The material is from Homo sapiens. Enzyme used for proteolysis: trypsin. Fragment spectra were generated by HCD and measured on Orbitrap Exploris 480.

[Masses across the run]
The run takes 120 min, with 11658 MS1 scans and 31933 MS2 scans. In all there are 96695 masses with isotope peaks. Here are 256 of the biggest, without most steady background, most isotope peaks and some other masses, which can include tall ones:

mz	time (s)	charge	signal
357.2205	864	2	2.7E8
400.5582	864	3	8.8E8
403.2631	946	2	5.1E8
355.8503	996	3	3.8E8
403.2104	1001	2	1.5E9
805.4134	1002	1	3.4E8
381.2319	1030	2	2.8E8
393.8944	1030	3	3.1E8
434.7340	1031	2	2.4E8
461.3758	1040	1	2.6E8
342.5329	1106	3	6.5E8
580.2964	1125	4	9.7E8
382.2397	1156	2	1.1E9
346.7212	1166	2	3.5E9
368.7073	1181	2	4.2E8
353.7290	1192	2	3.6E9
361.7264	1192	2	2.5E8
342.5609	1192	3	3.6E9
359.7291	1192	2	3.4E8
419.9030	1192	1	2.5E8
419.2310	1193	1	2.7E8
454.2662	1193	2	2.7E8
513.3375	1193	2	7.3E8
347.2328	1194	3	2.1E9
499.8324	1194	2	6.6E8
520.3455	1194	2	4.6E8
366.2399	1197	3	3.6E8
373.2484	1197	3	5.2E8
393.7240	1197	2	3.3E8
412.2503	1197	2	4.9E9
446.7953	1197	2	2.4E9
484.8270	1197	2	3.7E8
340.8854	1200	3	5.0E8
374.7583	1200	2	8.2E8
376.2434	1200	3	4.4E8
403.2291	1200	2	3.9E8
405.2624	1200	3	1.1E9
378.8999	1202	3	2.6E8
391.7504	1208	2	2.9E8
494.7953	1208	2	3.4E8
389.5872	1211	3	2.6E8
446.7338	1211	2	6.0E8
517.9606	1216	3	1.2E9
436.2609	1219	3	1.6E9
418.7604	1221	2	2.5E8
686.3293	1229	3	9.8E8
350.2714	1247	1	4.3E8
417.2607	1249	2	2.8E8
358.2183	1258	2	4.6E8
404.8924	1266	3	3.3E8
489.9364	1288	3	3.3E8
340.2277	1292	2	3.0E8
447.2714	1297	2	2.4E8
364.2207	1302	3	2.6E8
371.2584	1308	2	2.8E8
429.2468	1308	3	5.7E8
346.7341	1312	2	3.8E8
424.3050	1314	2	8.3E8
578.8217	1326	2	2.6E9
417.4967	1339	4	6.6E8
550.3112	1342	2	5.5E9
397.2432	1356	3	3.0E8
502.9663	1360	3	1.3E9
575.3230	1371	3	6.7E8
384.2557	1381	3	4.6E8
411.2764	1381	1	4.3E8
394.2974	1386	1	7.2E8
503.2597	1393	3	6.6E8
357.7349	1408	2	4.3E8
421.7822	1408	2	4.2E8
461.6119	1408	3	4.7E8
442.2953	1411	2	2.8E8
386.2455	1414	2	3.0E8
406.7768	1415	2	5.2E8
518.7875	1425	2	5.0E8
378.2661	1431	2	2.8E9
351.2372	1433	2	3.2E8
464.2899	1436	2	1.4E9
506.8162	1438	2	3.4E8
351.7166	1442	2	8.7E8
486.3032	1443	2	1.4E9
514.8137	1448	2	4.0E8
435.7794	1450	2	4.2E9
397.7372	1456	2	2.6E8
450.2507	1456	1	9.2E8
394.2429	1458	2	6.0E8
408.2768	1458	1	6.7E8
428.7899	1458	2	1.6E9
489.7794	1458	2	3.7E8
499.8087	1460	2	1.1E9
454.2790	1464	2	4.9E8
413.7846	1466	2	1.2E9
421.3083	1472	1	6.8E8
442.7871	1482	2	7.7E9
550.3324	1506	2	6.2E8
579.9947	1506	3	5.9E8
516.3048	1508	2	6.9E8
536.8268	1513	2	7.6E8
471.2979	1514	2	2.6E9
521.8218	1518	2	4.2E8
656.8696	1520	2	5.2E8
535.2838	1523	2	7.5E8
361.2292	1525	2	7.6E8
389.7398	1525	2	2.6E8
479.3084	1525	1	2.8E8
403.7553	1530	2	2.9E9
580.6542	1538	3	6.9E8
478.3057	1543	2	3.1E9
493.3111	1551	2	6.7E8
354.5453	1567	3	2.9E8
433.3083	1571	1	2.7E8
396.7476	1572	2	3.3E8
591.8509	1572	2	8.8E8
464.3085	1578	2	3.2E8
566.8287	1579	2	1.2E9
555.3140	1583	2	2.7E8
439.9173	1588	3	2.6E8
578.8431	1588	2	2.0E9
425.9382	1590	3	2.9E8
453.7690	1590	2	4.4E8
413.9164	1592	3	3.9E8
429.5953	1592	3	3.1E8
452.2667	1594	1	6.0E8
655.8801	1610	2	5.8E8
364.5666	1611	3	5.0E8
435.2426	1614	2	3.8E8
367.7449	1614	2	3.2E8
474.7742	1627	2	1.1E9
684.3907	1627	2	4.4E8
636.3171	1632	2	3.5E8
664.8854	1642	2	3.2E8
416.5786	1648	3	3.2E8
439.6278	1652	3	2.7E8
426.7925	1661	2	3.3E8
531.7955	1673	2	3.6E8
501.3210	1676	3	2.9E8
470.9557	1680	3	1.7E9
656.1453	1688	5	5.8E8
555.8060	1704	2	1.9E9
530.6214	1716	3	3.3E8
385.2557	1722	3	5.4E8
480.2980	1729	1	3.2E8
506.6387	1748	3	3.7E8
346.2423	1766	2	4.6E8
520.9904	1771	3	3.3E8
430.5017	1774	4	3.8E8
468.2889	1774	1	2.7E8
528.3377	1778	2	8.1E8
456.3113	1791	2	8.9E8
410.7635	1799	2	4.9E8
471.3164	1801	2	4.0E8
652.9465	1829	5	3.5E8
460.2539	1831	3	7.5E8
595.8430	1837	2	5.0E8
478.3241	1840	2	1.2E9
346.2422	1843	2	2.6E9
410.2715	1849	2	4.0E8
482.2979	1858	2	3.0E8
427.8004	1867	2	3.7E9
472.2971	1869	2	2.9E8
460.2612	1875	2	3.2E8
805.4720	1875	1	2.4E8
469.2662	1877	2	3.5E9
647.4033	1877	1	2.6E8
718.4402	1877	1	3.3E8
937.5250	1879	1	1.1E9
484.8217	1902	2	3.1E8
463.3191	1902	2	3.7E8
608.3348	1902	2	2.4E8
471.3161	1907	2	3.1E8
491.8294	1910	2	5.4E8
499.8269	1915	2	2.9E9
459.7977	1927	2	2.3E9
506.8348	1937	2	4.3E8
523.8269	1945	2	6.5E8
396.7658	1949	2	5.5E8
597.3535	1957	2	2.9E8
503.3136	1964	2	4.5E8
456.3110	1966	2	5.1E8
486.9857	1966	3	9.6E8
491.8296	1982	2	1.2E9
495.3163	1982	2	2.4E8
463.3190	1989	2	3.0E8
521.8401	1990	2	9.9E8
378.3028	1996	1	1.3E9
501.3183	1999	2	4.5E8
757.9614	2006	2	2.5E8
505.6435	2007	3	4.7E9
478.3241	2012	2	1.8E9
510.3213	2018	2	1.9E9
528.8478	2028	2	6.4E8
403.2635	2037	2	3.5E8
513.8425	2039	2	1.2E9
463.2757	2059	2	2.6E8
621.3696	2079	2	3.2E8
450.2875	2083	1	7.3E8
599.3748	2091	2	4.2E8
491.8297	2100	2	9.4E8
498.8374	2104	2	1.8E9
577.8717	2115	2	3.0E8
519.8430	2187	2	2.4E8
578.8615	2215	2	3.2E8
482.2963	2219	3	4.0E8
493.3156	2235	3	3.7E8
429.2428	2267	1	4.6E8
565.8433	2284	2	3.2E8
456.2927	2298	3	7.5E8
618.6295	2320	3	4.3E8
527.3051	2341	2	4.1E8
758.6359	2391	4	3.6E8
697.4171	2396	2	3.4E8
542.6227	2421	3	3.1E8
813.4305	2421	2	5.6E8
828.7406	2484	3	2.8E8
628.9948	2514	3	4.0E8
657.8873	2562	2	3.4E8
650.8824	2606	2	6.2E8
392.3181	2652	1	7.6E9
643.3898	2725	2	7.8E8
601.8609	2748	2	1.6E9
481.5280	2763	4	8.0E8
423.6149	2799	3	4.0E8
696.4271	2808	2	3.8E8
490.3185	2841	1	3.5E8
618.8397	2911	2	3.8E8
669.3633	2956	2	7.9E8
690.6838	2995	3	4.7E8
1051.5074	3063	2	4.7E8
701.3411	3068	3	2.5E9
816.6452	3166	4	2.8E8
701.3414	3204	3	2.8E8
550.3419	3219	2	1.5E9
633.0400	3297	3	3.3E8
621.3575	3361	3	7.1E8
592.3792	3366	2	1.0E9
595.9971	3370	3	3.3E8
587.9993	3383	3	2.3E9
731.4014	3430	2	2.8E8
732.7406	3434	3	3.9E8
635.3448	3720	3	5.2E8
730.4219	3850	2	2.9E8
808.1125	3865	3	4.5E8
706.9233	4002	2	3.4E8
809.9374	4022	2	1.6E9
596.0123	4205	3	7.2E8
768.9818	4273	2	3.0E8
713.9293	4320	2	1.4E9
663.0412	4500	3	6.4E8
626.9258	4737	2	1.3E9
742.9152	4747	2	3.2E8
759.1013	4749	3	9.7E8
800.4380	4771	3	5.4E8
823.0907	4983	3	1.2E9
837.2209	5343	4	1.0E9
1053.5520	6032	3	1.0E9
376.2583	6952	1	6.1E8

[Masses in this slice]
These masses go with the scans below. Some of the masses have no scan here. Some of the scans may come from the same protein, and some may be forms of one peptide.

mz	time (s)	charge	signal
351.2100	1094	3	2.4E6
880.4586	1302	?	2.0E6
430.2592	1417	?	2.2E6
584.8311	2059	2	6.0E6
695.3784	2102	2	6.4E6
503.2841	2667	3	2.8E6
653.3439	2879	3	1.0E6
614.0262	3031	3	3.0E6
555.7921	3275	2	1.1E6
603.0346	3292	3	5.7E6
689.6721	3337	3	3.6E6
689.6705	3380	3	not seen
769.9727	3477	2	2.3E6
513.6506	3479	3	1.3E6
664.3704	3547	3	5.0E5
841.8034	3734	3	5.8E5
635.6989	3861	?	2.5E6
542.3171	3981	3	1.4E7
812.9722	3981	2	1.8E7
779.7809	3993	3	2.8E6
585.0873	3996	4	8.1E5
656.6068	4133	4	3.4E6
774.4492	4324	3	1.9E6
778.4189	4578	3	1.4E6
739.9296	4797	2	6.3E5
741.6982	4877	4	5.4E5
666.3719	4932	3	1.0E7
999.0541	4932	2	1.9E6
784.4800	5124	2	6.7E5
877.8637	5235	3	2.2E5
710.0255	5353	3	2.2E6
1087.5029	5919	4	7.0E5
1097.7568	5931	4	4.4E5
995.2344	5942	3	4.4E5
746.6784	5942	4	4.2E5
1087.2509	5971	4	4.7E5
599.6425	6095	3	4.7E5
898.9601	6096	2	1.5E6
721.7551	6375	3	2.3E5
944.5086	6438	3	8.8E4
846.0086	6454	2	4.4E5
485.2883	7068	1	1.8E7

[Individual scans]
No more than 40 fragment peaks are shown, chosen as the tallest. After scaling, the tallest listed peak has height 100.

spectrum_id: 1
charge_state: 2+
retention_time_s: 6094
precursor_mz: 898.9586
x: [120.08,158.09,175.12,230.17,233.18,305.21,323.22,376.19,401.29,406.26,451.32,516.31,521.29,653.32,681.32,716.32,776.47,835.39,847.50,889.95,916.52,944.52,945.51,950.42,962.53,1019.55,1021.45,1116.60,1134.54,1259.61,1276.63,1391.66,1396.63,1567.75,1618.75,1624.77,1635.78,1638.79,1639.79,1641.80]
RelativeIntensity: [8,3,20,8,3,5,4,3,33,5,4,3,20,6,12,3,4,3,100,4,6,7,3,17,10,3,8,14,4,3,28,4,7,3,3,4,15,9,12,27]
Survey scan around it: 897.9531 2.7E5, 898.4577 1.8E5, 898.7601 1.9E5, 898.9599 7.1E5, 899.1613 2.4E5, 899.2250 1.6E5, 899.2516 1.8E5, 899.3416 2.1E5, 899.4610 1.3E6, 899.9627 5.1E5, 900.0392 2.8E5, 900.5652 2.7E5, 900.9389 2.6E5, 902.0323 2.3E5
Marked peaks: 175.12 is y1, 401.29 is y3, 516.31 is y4, 776.47 is y6, 847.50 is y7, 962.53 is y8, 1019.55 is y9, 1116.60 is y10, 1276.63 is y11, 1391.66 is y12, 406.26 is b1, 521.29 is b2, 681.32 is b3, 835.39 is b5, 950.42 is b6, 1021.45 is b7, 1134.54 is b8, 1396.63 is b10, 158.09 is y1-NH3, 944.52 is y8-H2O, 945.51 is y8-NH3, 1259.61 is y11-NH3, 653.32 is a3, 889.95 is p-H2O++, 376.19 is internal LFD, 120.08 is Imm-F, 305.21 is whole tag
Interpretation: [TMTpro]-TDC[Carbamidomethyl]PGDALFDLLR
Certainty: 99%

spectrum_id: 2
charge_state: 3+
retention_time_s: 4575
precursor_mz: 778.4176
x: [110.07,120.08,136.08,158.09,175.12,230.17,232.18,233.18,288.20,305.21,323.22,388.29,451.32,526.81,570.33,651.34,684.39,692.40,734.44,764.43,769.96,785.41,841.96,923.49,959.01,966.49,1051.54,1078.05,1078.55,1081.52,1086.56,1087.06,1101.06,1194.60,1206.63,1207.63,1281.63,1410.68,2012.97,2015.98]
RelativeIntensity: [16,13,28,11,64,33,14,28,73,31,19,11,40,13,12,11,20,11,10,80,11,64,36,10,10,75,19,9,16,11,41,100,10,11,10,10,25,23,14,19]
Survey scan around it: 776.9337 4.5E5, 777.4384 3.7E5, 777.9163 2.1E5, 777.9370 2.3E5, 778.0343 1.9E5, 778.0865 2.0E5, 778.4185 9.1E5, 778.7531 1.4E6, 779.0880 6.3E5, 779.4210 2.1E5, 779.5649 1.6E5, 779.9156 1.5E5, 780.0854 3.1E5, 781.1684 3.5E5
Marked peaks: 175.12 is y1, 288.20 is y2, 651.34 is y5, 764.43 is y6, 966.49 is y8, 1081.52 is y9, 1194.60 is y10, 1281.63 is y11, 1410.68 is y12, 526.81 is b4++, 570.33 is b5++, 684.39 is b7++, 785.41 is b9++, 841.96 is b10++, 923.49 is b11++, 959.01 is b12++, 158.09 is y1-NH3, 136.08 is Imm-Y, 305.21 is whole tag
Interpretation: [TMTpro]-GK[TMTpro]EESLDSDLYAELR
Certainty: 99%

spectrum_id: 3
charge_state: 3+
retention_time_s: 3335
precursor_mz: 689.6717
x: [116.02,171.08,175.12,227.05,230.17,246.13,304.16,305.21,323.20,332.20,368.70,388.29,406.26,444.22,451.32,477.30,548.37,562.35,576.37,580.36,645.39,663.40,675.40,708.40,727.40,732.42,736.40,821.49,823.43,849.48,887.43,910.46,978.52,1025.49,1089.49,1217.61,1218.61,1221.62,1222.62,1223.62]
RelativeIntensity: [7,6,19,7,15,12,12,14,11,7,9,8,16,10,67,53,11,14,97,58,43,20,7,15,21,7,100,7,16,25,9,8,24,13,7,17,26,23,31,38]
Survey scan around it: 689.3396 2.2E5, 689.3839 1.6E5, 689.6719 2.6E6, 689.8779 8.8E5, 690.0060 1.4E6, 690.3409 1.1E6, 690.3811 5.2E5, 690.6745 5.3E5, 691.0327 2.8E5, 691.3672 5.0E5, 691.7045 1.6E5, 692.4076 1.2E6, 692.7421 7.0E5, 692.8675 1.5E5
Marked peaks: 451.32 is y1, 580.36 is y2, 727.40 is y3, 887.43 is y4, 444.22 is y4++, 1089.49 is y6, 406.26 is b1, 477.30 is b2, 576.37 is b3, 736.40 is b4, 849.48 is b5, 978.52 is b6, 562.35 is y2-H2O, 663.40 is y3-CH4SO, 823.43 is y4-CH4SO, 910.46 is y5-CH4SO, 1025.49 is y6-CH4SO, 548.37 is a3, 708.40 is a4, 821.49 is a5, 305.21 is whole tag
Interpretation: [TMTpro]-TAVC[Carbamidomethyl]IEN[Deamidated]SC[Carbamidomethyl]M[Oxidation]EK[TMTpro]
Certainty: 95%

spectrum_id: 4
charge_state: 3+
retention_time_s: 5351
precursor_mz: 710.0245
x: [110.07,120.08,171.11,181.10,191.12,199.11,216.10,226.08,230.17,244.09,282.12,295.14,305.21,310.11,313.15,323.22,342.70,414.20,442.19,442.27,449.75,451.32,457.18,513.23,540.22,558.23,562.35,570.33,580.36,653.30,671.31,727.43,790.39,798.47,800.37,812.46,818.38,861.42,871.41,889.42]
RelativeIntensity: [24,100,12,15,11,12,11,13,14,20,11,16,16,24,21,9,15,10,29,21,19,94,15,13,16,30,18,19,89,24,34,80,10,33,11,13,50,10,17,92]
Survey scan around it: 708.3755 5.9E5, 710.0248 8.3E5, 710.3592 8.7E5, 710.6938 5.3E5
Marked peaks: 451.32 is y1, 580.36 is y2, 727.43 is y3, 798.47 is y4, 310.11 is b3, 457.18 is b4, 558.23 is b5, 671.31 is b6, 818.38 is b7, 889.42 is b8, 562.35 is y2-H2O, 540.22 is b5-H2O, 653.30 is b6-H2O, 800.37 is b7-H2O, 871.41 is b8-H2O, 282.12 is a3, 790.39 is a7, 861.42 is a8, 171.11 is internal PT-CO, 181.10 is internal PT-H2O, 199.11 is internal PT, 216.10 is internal TN, 226.08 is internal NE-H2O, 244.09 is internal NE, 295.14 is internal PTN-H2O, 313.15 is internal PTN, 442.19 is internal PTNE, 513.23 is internal PTNEA, 110.07 is Imm-H, 120.08 is Imm-F, 305.21 is whole tag
Interpretation: DGHFTLFAPTNEAFEK[TMTpro]
Certainty: 99%

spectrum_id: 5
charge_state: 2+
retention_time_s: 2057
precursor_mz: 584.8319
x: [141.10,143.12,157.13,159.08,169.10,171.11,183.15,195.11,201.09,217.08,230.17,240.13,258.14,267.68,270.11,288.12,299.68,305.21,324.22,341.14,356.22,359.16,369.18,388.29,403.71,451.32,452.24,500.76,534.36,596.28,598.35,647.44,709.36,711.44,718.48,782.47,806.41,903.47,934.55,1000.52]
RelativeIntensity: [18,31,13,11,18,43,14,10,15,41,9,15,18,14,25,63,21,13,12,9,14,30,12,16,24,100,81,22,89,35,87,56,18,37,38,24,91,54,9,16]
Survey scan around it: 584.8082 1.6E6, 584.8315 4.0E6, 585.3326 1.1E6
Marked peaks: 451.32 is y1, 598.35 is y2, 711.44 is y3, 782.47 is y4, 171.11 is b2, 258.14 is b3, 534.36 is y2-CH4SO, 647.44 is y3-CH4SO, 718.48 is y4-CH4SO, 934.55 is y6-CH4SO, 240.13 is b3-H2O, 369.18 is b4-H2O, 143.12 is a2, 270.11 is internal ASE-H2O, 288.12 is internal ASE, 359.16 is internal ASEA, 305.21 is whole tag
Interpretation: VASEALM[Oxidation]K[TMTpro]
Certainty: 99%

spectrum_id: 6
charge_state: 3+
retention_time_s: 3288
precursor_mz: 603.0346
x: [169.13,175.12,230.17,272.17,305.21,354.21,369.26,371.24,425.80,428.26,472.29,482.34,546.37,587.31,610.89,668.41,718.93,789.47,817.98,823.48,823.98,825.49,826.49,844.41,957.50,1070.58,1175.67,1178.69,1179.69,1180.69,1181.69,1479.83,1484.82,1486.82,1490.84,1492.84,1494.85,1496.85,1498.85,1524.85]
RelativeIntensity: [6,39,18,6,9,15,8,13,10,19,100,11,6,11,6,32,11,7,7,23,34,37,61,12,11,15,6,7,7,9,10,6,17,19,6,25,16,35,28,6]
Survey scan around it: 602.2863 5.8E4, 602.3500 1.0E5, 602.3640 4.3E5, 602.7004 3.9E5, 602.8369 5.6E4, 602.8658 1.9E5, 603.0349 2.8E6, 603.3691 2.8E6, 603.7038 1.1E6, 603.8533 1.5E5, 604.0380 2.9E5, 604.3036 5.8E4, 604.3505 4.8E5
Marked peaks: 175.12 is y1, 371.24 is y3, 472.29 is y4, 587.31 is y5, 844.41 is y7, 957.50 is y8, 1070.58 is y9, 369.26 is b1++, 425.80 is b2++, 482.34 is b3++, 546.37 is b4++, 610.89 is b5++, 668.41 is b6++, 718.93 is b7++, 354.21 is y3-NH3, 305.21 is whole tag
Interpretation: [TMTpro]-K[TMTpro]LLQEDTPVR
Certainty: 99%

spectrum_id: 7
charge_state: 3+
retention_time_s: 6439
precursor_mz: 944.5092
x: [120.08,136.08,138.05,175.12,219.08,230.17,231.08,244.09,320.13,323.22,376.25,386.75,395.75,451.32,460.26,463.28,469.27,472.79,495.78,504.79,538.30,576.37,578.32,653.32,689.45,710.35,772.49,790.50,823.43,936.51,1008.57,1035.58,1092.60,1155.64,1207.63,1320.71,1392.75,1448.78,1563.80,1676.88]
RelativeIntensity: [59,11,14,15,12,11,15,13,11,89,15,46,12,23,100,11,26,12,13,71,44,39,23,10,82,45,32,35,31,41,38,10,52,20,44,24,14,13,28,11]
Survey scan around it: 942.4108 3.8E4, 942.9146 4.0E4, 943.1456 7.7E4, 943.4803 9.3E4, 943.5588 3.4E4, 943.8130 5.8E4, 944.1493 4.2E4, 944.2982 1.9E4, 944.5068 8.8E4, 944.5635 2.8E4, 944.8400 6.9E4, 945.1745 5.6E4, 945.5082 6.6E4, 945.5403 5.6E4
Marked peaks: 175.12 is y1, 538.30 is y4, 653.32 is y5, 710.35 is y6, 823.43 is y7, 936.51 is y8, 1035.58 is y9, 1092.60 is y10, 1207.63 is y11, 1320.71 is y12, 1448.78 is y14, 1563.80 is y15, 1676.88 is y16, 376.25 is b1, 463.28 is b2, 576.37 is b3, 689.45 is b4, 790.50 is b5, 1008.57 is b7, 1155.64 is b8, 772.49 is b5-H2O, 219.08 is internal M[Oxidation]A, 244.09 is internal N[Deamidated]GA, 320.13 is internal TM[Oxidation]A, 120.08 is Imm-F, 136.08 is Imm-Y
Interpretation: [TMTpro]-ASLLTM[Oxidation]AFLN[Deamidated]GALDGVILGDYLSR
Certainty: 90%

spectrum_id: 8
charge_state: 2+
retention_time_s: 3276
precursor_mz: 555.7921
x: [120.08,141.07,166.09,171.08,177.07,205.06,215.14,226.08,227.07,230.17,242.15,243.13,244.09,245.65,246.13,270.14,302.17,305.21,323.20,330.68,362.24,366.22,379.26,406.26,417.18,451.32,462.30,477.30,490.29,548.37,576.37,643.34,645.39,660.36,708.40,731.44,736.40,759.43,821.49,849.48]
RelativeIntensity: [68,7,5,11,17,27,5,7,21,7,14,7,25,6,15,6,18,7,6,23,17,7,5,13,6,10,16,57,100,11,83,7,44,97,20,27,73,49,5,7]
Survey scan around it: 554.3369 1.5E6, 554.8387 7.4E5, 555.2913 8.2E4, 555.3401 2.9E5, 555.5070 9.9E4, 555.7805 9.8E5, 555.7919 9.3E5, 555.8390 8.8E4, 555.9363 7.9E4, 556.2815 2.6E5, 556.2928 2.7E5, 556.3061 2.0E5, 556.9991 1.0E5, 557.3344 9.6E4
Against scan 3, the neutral mass is about 956.42 Da lighter. Shared peaks include scan 3's b1, b2, b3, b4 and b5.
Marked peaks: 406.26 is b1, 477.30 is b2, 576.37 is b3, 736.40 is b4, 849.48 is b5, 244.09 is y2-H2O, 548.37 is a3, 708.40 is a4, 821.49 is a5, 305.21 is whole tag
Interpretation: [TMTpro]-TAVC[Carbamidomethyl]IEN
Certainty: 90%

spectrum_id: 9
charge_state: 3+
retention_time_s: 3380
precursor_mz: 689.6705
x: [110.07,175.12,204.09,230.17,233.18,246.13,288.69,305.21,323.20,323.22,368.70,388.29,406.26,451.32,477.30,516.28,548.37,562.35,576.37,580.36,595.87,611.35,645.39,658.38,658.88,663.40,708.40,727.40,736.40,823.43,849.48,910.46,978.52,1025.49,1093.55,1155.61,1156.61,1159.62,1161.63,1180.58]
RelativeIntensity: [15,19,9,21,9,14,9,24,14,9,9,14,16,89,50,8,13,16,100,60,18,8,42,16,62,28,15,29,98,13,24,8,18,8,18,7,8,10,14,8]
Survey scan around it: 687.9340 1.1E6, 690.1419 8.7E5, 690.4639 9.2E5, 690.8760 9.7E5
Same precursor as scan 3. Recurring here: that scan's b2, b3, b4, b5, b6, y1, y2 and y3.
Marked peaks: 451.32 is y1, 580.36 is y2, 727.40 is y3, 406.26 is b1, 477.30 is b2, 576.37 is b3, 736.40 is b4, 849.48 is b5, 978.52 is b6, 1093.55 is b7, 1180.58 is b8, 562.35 is y2-H2O, 663.40 is y3-CH4SO, 823.43 is y4-CH4SO, 910.46 is y5-CH4SO, 1025.49 is y6-CH4SO, 548.37 is a3, 708.40 is a4, 305.21 is whole tag
Interpretation: [TMTpro]-TAVC[Carbamidomethyl]IEN[Deamidated]SC[Carbamidomethyl]M[Oxidation]EK[TMTpro]
Certainty: 99%

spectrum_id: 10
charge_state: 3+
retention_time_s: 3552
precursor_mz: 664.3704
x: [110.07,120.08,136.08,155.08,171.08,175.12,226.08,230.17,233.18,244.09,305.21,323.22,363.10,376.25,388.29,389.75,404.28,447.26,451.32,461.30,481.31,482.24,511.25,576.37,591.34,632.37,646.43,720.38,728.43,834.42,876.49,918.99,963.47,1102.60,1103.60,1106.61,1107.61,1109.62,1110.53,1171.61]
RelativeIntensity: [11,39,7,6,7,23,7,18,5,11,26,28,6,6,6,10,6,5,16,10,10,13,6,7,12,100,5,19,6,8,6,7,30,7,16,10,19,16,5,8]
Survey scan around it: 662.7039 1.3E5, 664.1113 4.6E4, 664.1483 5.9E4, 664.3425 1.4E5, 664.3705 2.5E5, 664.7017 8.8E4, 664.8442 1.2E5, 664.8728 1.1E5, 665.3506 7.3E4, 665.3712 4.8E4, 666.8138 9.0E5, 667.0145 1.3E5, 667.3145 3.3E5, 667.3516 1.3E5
Marked peaks: 175.12 is y1, 389.75 is y4++, 447.26 is y5++, 376.25 is b1, 576.37 is b3, 876.49 is y5-NH3, 136.08 is Imm-Y, 305.21 is whole tag
Interpretation: [TMTpro]-ATVMLYDDGNK[TMTpro]R
Certainty: 90%

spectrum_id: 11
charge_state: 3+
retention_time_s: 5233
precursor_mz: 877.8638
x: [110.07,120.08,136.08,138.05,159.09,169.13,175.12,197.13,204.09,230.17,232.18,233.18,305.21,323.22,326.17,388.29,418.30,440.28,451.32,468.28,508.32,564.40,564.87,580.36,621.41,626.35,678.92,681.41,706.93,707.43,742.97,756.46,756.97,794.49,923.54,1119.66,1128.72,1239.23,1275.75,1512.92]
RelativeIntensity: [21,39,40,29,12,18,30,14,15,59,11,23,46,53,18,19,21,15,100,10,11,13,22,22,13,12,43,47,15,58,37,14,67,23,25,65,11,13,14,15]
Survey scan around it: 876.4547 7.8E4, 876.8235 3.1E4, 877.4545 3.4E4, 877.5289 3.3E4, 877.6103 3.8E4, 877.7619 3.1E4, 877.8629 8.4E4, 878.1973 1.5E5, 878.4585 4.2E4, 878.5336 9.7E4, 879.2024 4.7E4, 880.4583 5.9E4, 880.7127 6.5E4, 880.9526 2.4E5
Marked peaks: no ion series assigned
Interpretation: no confident match

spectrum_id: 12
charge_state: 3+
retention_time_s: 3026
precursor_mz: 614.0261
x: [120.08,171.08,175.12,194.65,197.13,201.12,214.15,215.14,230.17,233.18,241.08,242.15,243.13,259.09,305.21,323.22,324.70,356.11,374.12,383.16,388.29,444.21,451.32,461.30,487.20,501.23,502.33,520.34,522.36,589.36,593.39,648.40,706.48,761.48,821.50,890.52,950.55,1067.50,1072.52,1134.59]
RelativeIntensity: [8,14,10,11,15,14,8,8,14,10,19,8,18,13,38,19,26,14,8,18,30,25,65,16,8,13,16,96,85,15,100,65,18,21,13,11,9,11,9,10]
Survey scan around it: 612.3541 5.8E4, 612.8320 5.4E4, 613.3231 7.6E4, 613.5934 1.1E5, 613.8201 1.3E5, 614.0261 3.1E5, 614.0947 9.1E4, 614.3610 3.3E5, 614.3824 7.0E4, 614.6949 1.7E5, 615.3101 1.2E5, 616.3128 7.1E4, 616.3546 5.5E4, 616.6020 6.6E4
Marked peaks: 451.32 is y1, 522.36 is y2, 593.39 is y3, 706.48 is y4, 821.50 is y5, 950.55 is y6, 520.34 is b2, 648.40 is b3, 324.70 is b3++, 761.48 is b4, 890.52 is b5, 1134.59 is b7, 502.33 is b2-H2O, 214.15 is internal QL-CO, 215.14 is internal LE-CO, 241.08 is internal EE-H2O, 242.15 is internal QL, 243.13 is internal LE, 259.09 is internal EE, 356.11 is internal EED-H2O, 374.12 is internal EED, 487.20 is internal LEED, 305.21 is whole tag
Interpretation: SK[TMTpro]QLEEDIAAK[TMTpro]
Certainty: 99%

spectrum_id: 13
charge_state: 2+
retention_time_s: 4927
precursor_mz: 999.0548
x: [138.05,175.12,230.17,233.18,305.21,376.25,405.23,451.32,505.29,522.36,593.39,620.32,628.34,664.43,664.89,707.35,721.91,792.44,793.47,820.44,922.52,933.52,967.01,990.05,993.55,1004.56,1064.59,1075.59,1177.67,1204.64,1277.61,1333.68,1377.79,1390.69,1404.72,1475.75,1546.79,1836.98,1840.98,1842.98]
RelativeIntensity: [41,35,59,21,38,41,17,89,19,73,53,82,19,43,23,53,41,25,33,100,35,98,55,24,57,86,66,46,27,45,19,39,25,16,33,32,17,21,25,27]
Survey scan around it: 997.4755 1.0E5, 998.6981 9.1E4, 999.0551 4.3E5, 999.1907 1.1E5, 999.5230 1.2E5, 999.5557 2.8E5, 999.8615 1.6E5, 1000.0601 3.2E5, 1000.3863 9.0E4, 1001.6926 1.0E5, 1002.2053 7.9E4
Marked peaks: 451.32 is y1, 522.36 is y2, 593.39 is y3, 664.43 is y4, 793.47 is y5, 922.52 is y6, 993.55 is y7, 1064.59 is y8, 1177.67 is y9, 1377.79 is y11, 376.25 is b1, 505.29 is b2, 620.32 is b3, 707.35 is b4, 820.44 is b5, 933.52 is b6, 1004.56 is b7, 1075.59 is b8, 1204.64 is b9, 1333.68 is b10, 1404.72 is b11, 1475.75 is b12, 1546.79 is b13, 792.44 is a5, 990.05 is p-H2O++, 305.21 is whole tag
Interpretation: [TMTpro]-AEDSLLAAEEAAAK[TMTpro]
Certainty: 99%

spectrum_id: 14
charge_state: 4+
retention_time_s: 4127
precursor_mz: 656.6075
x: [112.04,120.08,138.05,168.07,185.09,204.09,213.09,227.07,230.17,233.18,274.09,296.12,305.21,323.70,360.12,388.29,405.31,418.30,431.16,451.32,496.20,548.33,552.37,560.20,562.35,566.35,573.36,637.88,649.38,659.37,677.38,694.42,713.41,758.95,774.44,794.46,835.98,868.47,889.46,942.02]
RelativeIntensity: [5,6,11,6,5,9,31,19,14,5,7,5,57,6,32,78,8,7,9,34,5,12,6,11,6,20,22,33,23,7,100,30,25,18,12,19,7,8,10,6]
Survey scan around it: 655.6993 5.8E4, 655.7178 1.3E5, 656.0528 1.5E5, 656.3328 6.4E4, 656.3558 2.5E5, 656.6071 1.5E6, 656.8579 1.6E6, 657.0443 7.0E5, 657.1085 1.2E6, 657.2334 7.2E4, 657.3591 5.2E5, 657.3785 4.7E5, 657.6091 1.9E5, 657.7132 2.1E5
Marked peaks: 451.32 is y1, 566.35 is y2, 713.41 is y3, 573.36 is y4++, 637.88 is y5++, 694.42 is y6++, 758.95 is y7++, 794.46 is y8++, 677.38 is b3, 889.46 is b5, 548.33 is y2-H2O, 227.07 is b2-H2O, 659.37 is b3-H2O, 649.38 is a3, 185.09 is internal PD-CO, 213.09 is internal PD, 360.12 is internal PDM[Oxidation], 431.16 is internal PDM[Oxidation]A, 560.20 is internal PDM[Oxidation]AE, 562.35 is internal EK[TMTpro], 120.08 is Imm-F, 305.21 is whole tag
Interpretation: [Acetyl]-SDK[TMTpro]PDM[Oxidation]AEIEK[TMTpro]FDK[TMTpro]
Certainty: 99%

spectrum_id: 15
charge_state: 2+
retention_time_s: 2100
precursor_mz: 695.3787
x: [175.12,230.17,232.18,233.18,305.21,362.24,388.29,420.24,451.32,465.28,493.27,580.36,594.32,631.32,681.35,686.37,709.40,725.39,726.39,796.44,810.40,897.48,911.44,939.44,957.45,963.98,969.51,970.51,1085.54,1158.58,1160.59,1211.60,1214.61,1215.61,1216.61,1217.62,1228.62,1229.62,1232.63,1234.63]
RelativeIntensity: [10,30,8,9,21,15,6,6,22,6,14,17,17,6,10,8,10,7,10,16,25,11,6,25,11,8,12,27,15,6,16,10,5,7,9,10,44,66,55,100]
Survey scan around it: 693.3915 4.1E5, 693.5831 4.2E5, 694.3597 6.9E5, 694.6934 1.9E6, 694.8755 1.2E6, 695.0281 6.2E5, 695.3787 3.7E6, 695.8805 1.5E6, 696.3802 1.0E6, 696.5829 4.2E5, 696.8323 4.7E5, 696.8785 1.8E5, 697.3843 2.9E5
Marked peaks: 451.32 is y1, 580.36 is y2, 709.40 is y3, 796.44 is y4, 897.48 is y5, 362.24 is b1, 493.27 is b2, 594.32 is b3, 681.35 is b4, 810.40 is b5, 939.44 is b6, 465.28 is a2, 911.44 is a6, 686.37 is p-H2O++, 305.21 is whole tag
Interpretation: [TMTpro]-GMTSEEK[TMTpro]
Certainty: 99%

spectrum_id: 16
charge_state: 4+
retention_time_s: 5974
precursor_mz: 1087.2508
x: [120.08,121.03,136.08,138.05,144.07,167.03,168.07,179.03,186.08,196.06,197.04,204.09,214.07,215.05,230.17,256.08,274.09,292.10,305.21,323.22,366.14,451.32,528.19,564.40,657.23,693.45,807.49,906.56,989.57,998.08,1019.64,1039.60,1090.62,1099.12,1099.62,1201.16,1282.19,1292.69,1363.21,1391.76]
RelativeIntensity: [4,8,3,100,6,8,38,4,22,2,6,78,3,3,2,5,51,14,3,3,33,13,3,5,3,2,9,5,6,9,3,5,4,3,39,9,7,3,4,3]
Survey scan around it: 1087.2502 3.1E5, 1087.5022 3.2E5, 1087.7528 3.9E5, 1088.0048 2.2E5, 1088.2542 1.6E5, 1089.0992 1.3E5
Marked peaks: 451.32 is y1, 564.40 is y2, 693.45 is y3, 807.49 is y4, 906.56 is y5, 1019.64 is y6, 138.05 is HexNAc fragment, 144.07 is HexNAc fragment, 168.07 is HexNAc-2H2O, 186.08 is HexNAc-H2O, 204.09 is HexNAc, 274.09 is NeuAc-H2O, 292.10 is NeuAc, 366.14 is HexHexNAc, 528.19 is Hex2HexNAc, 657.23 is HexHexNAcNeuAc, 998.08 is Y0++, 1099.62 is Y1++, 1201.16 is Y2++, 1282.19 is Y3++, 1363.21 is Y4++, 305.21 is whole tag
Interpretation: [TMTpro]-EVN[Glycan:HexNAc4Hex5Fuc1NeuAc2]DTLLVNELK[TMTpro]
Certainty: 90%

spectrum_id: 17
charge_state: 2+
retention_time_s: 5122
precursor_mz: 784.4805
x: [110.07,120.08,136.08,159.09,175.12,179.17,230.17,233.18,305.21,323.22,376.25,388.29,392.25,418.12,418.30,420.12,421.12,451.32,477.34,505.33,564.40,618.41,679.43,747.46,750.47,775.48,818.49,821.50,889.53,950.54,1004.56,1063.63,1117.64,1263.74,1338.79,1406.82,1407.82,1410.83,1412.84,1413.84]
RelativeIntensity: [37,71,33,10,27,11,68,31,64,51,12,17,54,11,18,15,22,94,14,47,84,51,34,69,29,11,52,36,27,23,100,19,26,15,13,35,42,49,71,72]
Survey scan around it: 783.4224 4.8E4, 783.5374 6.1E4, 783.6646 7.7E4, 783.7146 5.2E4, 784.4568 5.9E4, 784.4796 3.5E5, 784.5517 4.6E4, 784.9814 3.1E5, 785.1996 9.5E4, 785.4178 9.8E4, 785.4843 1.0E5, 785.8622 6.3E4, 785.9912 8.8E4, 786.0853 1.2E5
Marked peaks: 451.32 is y1, 564.40 is y2, 679.43 is y3, 750.47 is y4, 821.50 is y5, 950.54 is y6, 1063.63 is y7, 392.25 is b1, 505.33 is b2, 618.41 is b3, 747.46 is b4, 818.49 is b5, 889.53 is b6, 1004.56 is b7, 1117.64 is b8, 477.34 is a2, 775.48 is p-H2O++, 305.21 is whole tag
Interpretation: [TMTpro]-SLLEAADLK[TMTpro]
Certainty: 99%

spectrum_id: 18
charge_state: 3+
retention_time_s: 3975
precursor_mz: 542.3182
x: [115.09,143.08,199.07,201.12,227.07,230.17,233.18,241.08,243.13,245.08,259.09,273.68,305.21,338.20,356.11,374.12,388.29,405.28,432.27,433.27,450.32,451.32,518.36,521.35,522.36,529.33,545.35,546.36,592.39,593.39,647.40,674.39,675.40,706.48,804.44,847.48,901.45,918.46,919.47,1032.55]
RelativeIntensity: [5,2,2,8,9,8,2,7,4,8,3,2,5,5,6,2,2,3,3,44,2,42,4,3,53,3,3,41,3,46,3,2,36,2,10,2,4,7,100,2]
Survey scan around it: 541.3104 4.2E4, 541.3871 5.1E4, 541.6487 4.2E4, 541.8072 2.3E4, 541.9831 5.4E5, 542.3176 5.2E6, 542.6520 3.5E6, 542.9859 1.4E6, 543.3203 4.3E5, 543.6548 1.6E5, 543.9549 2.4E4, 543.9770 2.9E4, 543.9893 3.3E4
Against scan 12, the neutral mass is about 215.12 Da lighter. Recurring here: scan 12's y1, y2, y3 and y4. Shifted by that mass: scan 12's b3 to 433.27 (b1 here), b4 to 546.36 (b2 here), b5 to 675.40 (b3 here), b7 to 919.47 (b5 here).
Marked peaks: 451.32 is y1, 522.36 is y2, 593.39 is y3, 706.48 is y4, 433.27 is b1, 546.36 is b2, 675.40 is b3, 804.44 is b4, 919.47 is b5, 1032.55 is b6, 529.33 is b2-NH3, 901.45 is b5-H2O, 405.28 is a1, 518.36 is a2, 647.40 is a3, 115.09 is internal AA-CO, 143.08 is internal AA, 227.07 is internal ED-H2O, 241.08 is internal EE-H2O, 243.13 is internal LE, 245.08 is internal ED, 259.09 is internal EE, 356.11 is internal EED-H2O, 374.12 is internal EED, 305.21 is whole tag
Interpretation: [TMTpro]-QLEEDIAAK[TMTpro]
Certainty: 99%

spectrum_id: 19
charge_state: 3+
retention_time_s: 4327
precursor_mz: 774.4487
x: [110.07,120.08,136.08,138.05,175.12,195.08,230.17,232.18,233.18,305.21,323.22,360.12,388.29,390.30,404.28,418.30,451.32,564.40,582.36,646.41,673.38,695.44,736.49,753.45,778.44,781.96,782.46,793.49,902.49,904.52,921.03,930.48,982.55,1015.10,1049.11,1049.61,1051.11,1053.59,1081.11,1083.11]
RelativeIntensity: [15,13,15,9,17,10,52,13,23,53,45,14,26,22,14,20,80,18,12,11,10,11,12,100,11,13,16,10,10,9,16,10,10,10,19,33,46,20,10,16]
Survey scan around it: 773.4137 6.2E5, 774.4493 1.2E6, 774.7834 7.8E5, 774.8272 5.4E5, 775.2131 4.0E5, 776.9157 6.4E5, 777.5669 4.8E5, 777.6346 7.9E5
Marked peaks: 451.32 is y1, 582.36 is y2, 695.44 is y3, 982.55 is y6, 1053.59 is y7, 418.30 is b1, 778.44 is b9++, 673.38 is b4-CH4SO, 390.30 is a1, 305.21 is whole tag
Interpretation: [TMTpro]-IM[Oxidation]GDK[TMTpro]VASEALMK[TMTpro]
Certainty: 99%

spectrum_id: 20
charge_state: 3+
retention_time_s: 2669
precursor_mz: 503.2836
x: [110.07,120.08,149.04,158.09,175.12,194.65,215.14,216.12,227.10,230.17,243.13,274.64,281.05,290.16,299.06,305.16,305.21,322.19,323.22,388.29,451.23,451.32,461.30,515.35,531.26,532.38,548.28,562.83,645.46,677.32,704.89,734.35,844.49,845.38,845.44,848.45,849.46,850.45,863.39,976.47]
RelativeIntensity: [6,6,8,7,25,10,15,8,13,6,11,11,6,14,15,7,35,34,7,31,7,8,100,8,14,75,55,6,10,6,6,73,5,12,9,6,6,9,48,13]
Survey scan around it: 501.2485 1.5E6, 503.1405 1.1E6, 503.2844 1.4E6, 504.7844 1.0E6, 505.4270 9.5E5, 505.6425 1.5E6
Marked peaks: 175.12 is y1, 322.19 is y2, 451.23 is y3, 548.28 is y4, 274.64 is y4++, 677.32 is y5, 734.35 is y6, 863.39 is y7, 976.47 is y8, 704.89 is y9++, 532.38 is b2, 645.46 is b3, 158.09 is y1-NH3, 305.16 is y2-NH3, 531.26 is y4-NH3, 845.38 is y7-H2O, 515.35 is b2-NH3, 215.14 is internal IE-CO, 227.10 is internal EP, 243.13 is internal IE, 120.08 is Imm-F, 305.21 is whole tag
Interpretation: VK[TMTpro]IEGEPEFR
Certainty: 99%

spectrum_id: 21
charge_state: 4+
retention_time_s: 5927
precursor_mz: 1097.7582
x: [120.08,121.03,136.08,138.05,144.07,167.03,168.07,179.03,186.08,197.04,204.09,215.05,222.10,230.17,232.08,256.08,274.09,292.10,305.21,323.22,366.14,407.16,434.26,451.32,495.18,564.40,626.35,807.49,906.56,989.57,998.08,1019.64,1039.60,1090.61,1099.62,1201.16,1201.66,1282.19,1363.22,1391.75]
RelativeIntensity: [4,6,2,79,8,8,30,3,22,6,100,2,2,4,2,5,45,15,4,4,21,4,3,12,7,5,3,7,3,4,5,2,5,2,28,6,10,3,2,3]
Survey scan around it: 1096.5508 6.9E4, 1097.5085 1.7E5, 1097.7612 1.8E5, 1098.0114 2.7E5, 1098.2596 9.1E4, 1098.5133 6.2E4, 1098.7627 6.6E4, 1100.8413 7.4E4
Marked peaks: 451.32 is y1, 564.40 is y2, 807.49 is y4, 906.56 is y5, 1019.64 is y6, 434.26 is b1, 138.05 is HexNAc fragment, 144.07 is HexNAc fragment, 168.07 is HexNAc-2H2O, 186.08 is HexNAc-H2O, 204.09 is HexNAc, 274.09 is NeuAc-H2O, 292.10 is NeuAc, 366.14 is HexHexNAc, 998.08 is Y0++, 1099.62 is Y1++, 1201.16 is Y2++, 1282.19 is Y3++, 1363.22 is Y4++, 305.21 is whole tag, 1201.66 is Y2++ isotope
Interpretation: [TMTpro]-EVN[Glycan:HexNAc5Hex4Fuc1NeuAc2]DTLLVNELK[TMTpro] with an M+1 precursor
Certainty: 90%

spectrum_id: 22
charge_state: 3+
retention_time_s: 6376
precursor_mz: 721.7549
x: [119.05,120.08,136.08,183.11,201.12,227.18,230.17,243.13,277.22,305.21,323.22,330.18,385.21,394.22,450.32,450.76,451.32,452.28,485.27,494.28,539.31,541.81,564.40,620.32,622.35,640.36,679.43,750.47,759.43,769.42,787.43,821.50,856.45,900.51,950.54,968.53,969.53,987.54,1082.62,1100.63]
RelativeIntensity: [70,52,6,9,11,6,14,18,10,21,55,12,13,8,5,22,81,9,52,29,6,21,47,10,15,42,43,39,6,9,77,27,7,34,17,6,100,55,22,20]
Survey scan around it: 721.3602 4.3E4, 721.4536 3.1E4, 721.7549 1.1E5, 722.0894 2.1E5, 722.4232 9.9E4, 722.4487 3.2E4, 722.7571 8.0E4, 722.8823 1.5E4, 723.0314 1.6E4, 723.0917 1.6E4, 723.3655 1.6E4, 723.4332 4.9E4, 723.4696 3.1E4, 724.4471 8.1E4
Against scan 17, this peptide measures about 595.30 Da heavier. Recurring here: that scan's y1, y2, y3, y4, y5 and y6. Shifted by that mass: that scan's b1 to 987.54 (b6 here), b2 to 1100.63 (b7 here).
Marked peaks: 451.32 is y1, 564.40 is y2, 679.43 is y3, 750.47 is y4, 821.50 is y5, 950.54 is y6, 452.28 is b1, 539.31 is b2, 640.36 is b3, 787.43 is b4, 900.51 is b5, 987.54 is b6, 1100.63 is b7, 622.35 is b3-H2O, 769.42 is b4-H2O, 969.53 is b6-H2O, 1082.62 is b7-H2O, 759.43 is a4, 183.11 is internal LS-H2O, 201.12 is internal LS, 227.18 is internal LL, 243.13 is internal LE, 120.08 is Imm-F, 305.21 is whole tag
Interpretation: [TMTpro]-FSTFLSLLEAADLK[TMTpro]
Certainty: 99%

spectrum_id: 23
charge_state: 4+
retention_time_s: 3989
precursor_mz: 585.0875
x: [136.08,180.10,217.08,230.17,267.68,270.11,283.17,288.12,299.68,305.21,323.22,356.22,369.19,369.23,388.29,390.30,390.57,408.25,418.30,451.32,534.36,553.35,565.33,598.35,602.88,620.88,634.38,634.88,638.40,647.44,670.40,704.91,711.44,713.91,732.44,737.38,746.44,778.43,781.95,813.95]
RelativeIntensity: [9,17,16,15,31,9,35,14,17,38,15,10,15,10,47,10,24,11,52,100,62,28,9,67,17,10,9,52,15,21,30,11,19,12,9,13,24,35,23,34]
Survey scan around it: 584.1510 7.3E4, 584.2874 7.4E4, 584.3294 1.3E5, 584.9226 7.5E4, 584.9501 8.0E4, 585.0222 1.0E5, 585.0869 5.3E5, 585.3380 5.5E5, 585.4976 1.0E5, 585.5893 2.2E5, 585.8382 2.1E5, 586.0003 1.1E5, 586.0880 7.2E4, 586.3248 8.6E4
Compared with scan 19, the neutral mass is about 16.00 Da heavier. The peaks in common include that scan's b1, b9++ and y1. Shifted by that mass: scan 19's y2 to 598.35, y3 to 711.44.
Marked peaks: 451.32 is y1, 598.35 is y2, 299.68 is y2++, 711.44 is y3, 356.22 is y3++, 418.30 is b1, 565.33 is b2, 737.38 is b4, 634.88 is b6++, 670.40 is b7++, 713.91 is b8++, 778.43 is b9++, 813.95 is b10++, 534.36 is y2-CH4SO, 267.68 is y2-CH4SO++, 647.44 is y3-CH4SO, 704.91 is b8-H2O++, 390.30 is a1, 217.08 is internal SE, 270.11 is internal ASE-H2O, 288.12 is internal ASE, 305.21 is whole tag
Interpretation: [TMTpro]-IM[Oxidation]GDK[TMTpro]VASEALM[Oxidation]K[TMTpro]
Certainty: 99%

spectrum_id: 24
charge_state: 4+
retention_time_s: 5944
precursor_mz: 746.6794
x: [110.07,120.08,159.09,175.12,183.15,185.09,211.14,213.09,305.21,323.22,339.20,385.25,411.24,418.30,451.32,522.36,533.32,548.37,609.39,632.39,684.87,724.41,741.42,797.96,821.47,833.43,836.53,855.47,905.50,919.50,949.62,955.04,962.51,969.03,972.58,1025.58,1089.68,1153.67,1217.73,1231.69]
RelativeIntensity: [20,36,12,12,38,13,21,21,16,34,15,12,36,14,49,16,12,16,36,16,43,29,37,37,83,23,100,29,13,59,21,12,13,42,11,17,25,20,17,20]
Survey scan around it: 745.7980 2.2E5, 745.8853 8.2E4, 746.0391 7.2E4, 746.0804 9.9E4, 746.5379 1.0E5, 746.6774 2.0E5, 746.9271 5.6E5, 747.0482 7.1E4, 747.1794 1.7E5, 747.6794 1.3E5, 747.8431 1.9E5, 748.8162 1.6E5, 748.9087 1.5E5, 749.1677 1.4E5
Marked peaks: 451.32 is y1, 522.36 is y2, 609.39 is y3, 724.41 is y4, 821.47 is y5, 411.24 is y5++, 533.32 is b2, 632.39 is b3, 962.51 is b6, 1231.69 is b9, 684.87 is b10++, 741.42 is b11++, 797.96 is b12++, 855.47 is b13++, 919.50 is b14++, 969.03 is b15++, 1025.58 is b16++, 183.15 is internal IP-CO, 185.09 is internal PD-CO, 211.14 is internal IP, 213.09 is internal PD, 110.07 is Imm-H, 305.21 is whole tag
Interpretation: [TMTpro]-DIVTNN[Deamidated]GVIHLIDQVLIPDSAK[TMTpro]
Certainty: 85%
Also possible: [TMTpro]-DIVTN[Deamidated]NGVIHLIDQVLIPDSAK[TMTpro] 10%
Positional isomers that this scan does not fully resolve.

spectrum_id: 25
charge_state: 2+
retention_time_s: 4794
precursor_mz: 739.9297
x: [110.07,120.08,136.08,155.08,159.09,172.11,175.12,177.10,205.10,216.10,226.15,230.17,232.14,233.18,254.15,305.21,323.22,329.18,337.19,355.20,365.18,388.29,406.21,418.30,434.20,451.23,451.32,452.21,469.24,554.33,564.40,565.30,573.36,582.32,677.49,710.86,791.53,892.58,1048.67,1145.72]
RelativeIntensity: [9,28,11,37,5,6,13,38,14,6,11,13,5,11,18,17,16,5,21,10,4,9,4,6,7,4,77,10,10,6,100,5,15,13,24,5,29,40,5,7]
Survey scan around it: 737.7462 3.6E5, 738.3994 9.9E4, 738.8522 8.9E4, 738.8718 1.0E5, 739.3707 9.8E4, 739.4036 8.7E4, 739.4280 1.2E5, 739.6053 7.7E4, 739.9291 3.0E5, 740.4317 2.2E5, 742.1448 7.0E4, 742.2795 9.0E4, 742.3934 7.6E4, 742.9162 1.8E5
Marked peaks: 451.32 is y1, 564.40 is y2, 677.49 is y3, 791.53 is y4, 892.58 is y5, 1048.67 is y7, 1145.72 is y8, 573.36 is y8++, 205.10 is b2, 177.10 is a2, 155.08 is internal PG, 216.10 is internal TN, 254.15 is internal PGV, 329.18 is internal TNI, 355.20 is internal PGVT, 469.24 is internal PGVTN, 582.32 is internal PGVTNI, 120.08 is Imm-F, 305.21 is whole tag
Interpretation: GFEPGVTNILK[TMTpro]
Certainty: 99%

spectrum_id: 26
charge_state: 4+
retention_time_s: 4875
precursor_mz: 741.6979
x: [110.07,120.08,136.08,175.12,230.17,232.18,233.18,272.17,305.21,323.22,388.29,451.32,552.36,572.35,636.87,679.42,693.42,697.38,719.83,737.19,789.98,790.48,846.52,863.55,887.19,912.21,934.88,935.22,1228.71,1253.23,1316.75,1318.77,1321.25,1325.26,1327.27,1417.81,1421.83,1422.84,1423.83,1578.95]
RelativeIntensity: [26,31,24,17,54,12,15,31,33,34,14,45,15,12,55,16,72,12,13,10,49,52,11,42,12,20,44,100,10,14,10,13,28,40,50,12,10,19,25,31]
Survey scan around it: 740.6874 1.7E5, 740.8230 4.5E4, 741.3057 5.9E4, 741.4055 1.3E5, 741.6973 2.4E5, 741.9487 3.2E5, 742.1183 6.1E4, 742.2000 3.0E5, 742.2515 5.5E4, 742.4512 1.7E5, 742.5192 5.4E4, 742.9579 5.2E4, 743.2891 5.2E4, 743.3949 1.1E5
Marked peaks: 451.32 is y1, 552.36 is y2, 863.55 is y5, 1578.95 is y11, 789.98 is y11++, 846.52 is y12++, 697.38 is b4, 636.87 is b6++, 693.42 is b7++, 737.19 is p-H2O++++, 120.08 is Imm-F, 136.08 is Imm-Y, 305.21 is whole tag, 790.48 is y11++ isotope
Interpretation: [TMTpro]-GSTFK[TMTpro]E[Methyl]IPVTVYRPTLTK[TMTpro]
Certainty: 35%
Also possible: another sequence or form 65%

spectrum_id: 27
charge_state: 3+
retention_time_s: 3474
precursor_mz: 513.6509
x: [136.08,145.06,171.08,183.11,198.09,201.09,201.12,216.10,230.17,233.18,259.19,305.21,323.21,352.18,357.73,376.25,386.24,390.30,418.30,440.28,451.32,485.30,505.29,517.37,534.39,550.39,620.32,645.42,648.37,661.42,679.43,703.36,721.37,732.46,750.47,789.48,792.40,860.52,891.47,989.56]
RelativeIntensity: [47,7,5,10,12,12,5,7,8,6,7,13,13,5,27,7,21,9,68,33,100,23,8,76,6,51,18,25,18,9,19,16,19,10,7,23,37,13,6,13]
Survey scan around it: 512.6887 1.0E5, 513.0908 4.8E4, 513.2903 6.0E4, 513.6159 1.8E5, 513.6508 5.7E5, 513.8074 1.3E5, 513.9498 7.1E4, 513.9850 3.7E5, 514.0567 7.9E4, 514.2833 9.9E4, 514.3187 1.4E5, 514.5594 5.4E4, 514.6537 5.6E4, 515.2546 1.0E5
Marked peaks: 451.32 is y1, 550.39 is y2, 679.43 is y3, 750.47 is y4, 418.30 is b1, 517.37 is b2, 645.42 is b3, 732.46 is b4, 789.48 is b5, 860.52 is b6, 989.56 is b7, 661.42 is y3-H2O, 390.30 is a1, 145.06 is internal SG, 198.09 is internal QS-H2O, 201.09 is internal AE, 216.10 is internal QS, 305.21 is whole tag
Interpretation: [TMTpro]-LVQSGAEVK[TMTpro]
Certainty: 99%

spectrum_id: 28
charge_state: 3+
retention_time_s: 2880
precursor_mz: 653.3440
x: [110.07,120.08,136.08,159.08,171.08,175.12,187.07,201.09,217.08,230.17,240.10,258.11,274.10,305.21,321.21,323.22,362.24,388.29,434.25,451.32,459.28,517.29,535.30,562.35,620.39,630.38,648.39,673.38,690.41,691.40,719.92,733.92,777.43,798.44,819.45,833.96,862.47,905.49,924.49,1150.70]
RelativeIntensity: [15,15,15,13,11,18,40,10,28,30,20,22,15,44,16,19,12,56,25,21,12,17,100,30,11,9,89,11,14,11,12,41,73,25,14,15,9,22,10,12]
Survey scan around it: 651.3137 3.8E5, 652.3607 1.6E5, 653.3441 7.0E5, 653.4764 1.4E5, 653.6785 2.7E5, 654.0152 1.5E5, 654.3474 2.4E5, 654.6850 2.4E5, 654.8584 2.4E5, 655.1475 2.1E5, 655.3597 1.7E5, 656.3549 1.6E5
Marked peaks: 924.49 is y6, 434.25 is b1, 535.30 is b2, 648.39 is b3, 777.43 is b4, 905.49 is b5, 733.92 is b7++, 798.44 is b8++, 833.96 is b9++, 862.47 is b10++, 217.08 is y2-H2O, 274.10 is y3-H2O, 517.29 is b2-H2O, 630.38 is b3-H2O, 620.39 is a3, 159.08 is internal GE-CO, 187.07 is internal GE, 201.09 is internal Q[Deamidated]A, 240.10 is internal EQ-H2O, 258.11 is internal EQ, 562.35 is internal EK[TMTpro], 673.38 is internal EK[TMTpro]Q[Deamidated]-H2O, 690.41 is internal QEK[TMTpro], 691.40 is internal EK[TMTpro]Q[Deamidated], 819.45 is internal EQEK[TMTpro], 305.21 is whole tag
Interpretation: [TMTpro]-ETIEQEK[TMTpro]Q[Deamidated]AGES
Certainty: 99%

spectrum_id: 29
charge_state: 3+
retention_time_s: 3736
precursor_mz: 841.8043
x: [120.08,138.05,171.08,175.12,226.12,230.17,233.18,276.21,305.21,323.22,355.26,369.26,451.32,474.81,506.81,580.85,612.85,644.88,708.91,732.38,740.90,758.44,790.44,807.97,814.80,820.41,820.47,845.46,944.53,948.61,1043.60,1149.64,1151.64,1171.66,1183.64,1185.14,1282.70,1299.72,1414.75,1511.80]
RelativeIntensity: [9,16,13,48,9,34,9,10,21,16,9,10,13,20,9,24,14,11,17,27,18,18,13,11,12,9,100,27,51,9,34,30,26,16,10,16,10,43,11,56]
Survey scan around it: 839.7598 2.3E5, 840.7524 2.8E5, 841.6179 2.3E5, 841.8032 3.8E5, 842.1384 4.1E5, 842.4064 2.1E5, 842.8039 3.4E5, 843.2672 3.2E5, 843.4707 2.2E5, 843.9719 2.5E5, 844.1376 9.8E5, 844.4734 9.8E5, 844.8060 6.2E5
Marked peaks: 175.12 is y1, 732.38 is y6, 845.46 is y7, 944.53 is y8, 1043.60 is y9, 1171.66 is y10, 1299.72 is y11, 1414.75 is y12, 1511.80 is y13, 369.26 is b1++, 506.81 is b3++, 612.85 is b5++, 740.90 is b7++, 790.44 is b8++, 1282.70 is y11-NH3, 948.61 is b3-CH4SO, 820.47 is p-CH4SO+++, 226.12 is internal QP, 305.21 is whole tag
Interpretation: [TMTpro]-K[TMTpro]M[Oxidation]QPDQQVVINC[Carbamidomethyl]AIVR
Certainty: 99%

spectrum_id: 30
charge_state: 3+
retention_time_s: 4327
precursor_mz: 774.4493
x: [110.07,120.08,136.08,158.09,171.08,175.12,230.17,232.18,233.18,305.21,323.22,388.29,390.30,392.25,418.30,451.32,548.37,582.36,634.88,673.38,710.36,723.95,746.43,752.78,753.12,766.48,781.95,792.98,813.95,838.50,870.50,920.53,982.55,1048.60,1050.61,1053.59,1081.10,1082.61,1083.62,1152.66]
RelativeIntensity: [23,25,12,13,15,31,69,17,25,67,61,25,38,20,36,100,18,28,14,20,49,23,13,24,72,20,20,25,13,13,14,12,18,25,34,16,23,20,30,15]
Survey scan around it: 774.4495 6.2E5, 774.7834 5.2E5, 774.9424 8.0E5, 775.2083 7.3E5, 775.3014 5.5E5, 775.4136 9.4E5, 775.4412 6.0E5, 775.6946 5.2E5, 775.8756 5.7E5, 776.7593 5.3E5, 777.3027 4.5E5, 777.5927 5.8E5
Same precursor as scan 19 and at about the same time. The peaks in common include that scan's b1, y1, y2, y6 and y7.
Marked peaks: 451.32 is y1, 582.36 is y2, 766.48 is y4, 982.55 is y6, 1053.59 is y7, 1152.66 is y8, 792.98 is y9++, 418.30 is b1, 634.88 is b6++, 813.95 is b10++, 870.50 is b11++, 673.38 is b4-CH4SO, 390.30 is a1, 753.12 is p-CH4SO+++, 305.21 is whole tag
Interpretation: [TMTpro]-IM[Oxidation]GDK[TMTpro]VASEALMK[TMTpro]
Certainty: 99%

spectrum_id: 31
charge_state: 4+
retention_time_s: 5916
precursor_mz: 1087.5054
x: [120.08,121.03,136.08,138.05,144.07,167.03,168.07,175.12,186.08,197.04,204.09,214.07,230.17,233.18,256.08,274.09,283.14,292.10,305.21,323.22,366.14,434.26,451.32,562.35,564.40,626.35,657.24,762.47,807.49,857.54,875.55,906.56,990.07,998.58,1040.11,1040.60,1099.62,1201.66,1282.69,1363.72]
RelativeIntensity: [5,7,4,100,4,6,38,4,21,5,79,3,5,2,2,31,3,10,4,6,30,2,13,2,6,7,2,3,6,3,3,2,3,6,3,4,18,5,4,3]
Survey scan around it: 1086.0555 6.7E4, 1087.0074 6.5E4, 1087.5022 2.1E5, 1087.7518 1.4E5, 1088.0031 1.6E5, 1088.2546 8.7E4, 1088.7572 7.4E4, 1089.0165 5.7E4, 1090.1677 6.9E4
Marked peaks: no ion series assigned
Interpretation: none found

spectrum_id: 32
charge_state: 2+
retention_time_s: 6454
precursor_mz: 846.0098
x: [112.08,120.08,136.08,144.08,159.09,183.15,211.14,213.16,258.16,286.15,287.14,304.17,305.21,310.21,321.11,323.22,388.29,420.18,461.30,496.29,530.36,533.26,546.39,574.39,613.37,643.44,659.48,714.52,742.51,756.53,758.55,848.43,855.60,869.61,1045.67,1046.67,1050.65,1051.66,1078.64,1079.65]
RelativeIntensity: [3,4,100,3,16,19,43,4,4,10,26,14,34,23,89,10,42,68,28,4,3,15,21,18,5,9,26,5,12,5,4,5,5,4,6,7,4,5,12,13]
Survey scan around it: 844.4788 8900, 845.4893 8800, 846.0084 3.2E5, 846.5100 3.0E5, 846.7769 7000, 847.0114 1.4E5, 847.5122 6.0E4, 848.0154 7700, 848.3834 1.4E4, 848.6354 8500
Marked peaks: no ion series assigned
Interpretation: no reliable match

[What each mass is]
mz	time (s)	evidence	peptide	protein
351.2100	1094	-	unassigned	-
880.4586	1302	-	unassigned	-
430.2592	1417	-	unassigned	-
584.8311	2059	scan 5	VASEALM[Oxidation]K[TMTpro]	POSTN
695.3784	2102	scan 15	[TMTpro]-GMTSEEK[TMTpro]	POSTN
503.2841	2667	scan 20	VK[TMTpro]IEGEPEFR	POSTN
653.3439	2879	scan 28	[TMTpro]-ETIEQEK[TMTpro]Q[Deamidated]AGES	TMSB4X
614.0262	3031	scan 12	SK[TMTpro]QLEEDIAAK[TMTpro]	TPM1
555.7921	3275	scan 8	[TMTpro]-TAVC[Carbamidomethyl]IEN	POSTN
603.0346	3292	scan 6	[TMTpro]-K[TMTpro]LLQEDTPVR	a variant or close relative of POSTN
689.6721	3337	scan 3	[TMTpro]-TAVC[Carbamidomethyl]IEN[Deamidated]SC[Carbamidomethyl]M[Oxidation]EK[TMTpro]	POSTN
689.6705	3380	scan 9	[TMTpro]-TAVC[Carbamidomethyl]IEN[Deamidated]SC[Carbamidomethyl]M[Oxidation]EK[TMTpro]	POSTN
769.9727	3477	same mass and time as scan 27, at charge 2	[TMTpro]-LVQSGAEVK[TMTpro]	IGHV5-10-1 (or a close relative)
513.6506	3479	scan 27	[TMTpro]-LVQSGAEVK[TMTpro]	IGHV5-10-1 (or a close relative)
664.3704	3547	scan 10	[TMTpro]-ATVMLYDDGNK[TMTpro]R	VASP
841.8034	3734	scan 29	[TMTpro]-K[TMTpro]M[Oxidation]QPDQQVVINC[Carbamidomethyl]AIVR	VASP
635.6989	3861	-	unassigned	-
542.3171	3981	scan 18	[TMTpro]-QLEEDIAAK[TMTpro]	TPM1
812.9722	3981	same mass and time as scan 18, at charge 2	[TMTpro]-QLEEDIAAK[TMTpro]	TPM1
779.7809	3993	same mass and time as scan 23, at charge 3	[TMTpro]-IM[Oxidation]GDK[TMTpro]VASEALM[Oxidation]K[TMTpro]	POSTN
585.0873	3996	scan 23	[TMTpro]-IM[Oxidation]GDK[TMTpro]VASEALM[Oxidation]K[TMTpro]	POSTN
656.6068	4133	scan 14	[Acetyl]-SDK[TMTpro]PDM[Oxidation]AEIEK[TMTpro]FDK[TMTpro]	TMSB4X
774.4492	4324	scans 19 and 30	[TMTpro]-IM[Oxidation]GDK[TMTpro]VASEALMK[TMTpro]	POSTN
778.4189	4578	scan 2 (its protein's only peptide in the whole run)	[TMTpro]-GK[TMTpro]EESLDSDLYAELR	PPBP (rests on one peptide)
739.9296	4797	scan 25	GFEPGVTNILK[TMTpro]	POSTN
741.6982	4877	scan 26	[TMTpro]-GSTFK[TMTpro]E[Methyl]IPVTVYRPTLTK[TMTpro] (only a guess)	a variant or close relative of POSTN, if the peptide is right
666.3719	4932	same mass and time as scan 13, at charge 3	[TMTpro]-AEDSLLAAEEAAAK[TMTpro]	TPM1
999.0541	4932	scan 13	[TMTpro]-AEDSLLAAEEAAAK[TMTpro]	TPM1
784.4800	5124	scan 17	[TMTpro]-SLLEAADLK[TMTpro]	POSTN
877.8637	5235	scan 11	unassigned	-
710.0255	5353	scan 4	DGHFTLFAPTNEAFEK[TMTpro]	POSTN
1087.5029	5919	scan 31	unassigned	-
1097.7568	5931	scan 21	[TMTpro]-EVN[Glycan:HexNAc5Hex4Fuc1NeuAc2]DTLLVNELK[TMTpro] with an M+1 precursor	POSTN
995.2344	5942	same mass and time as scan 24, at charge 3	[TMTpro]-DIVTNN[Deamidated]GVIHLIDQVLIPDSAK[TMTpro] (site uncertain)	POSTN
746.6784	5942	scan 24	[TMTpro]-DIVTNN[Deamidated]GVIHLIDQVLIPDSAK[TMTpro] (site uncertain)	POSTN
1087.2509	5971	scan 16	[TMTpro]-EVN[Glycan:HexNAc4Hex5Fuc1NeuAc2]DTLLVNELK[TMTpro]	POSTN
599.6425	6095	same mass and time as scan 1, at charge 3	[TMTpro]-TDC[Carbamidomethyl]PGDALFDLLR	PGLYRP2
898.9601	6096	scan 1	[TMTpro]-TDC[Carbamidomethyl]PGDALFDLLR	PGLYRP2
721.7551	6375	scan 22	[TMTpro]-FSTFLSLLEAADLK[TMTpro]	POSTN
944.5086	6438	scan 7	[TMTpro]-ASLLTM[Oxidation]AFLN[Deamidated]GALDGVILGDYLSR	PGLYRP2
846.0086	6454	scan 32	unassigned	-
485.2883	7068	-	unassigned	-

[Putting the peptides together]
- Scans 1 and 7: 2 peptides of N-acetylmuramoyl-L-alanine amidase (PGLYRP2, Q96PD5). These scans cover residues 265-288 and 528-540 of its 576 residues.
- Scans 3, 4, 5, 6, 8, 9, 15, 16, 17, 19, 20, 21, 22, 23, 24, 25 and 30: 13 peptides of Periostin (POSTN, Q15063) or of its close relatives. Scan 26 may belong here too.
- Scans 10 and 29: 2 peptides of Vasodilator-stimulated phosphoprotein (VASP, P50552). These scans cover residues 11-22 and 53-68 of its 380 residues.
- Scans 12, 13 and 18: 3 peptides of Isoform 6 of Tropomyosin alpha-1 chain (TPM1, P09493-6). These scans cover residues 36-46 and 67-80 of its 284 residues.
- Scans 14 and 28: 2 peptides of Thymosin beta-4 (TMSB4X, P62328). These scans cover residues 2-15 and 33-44 of its 44 residues.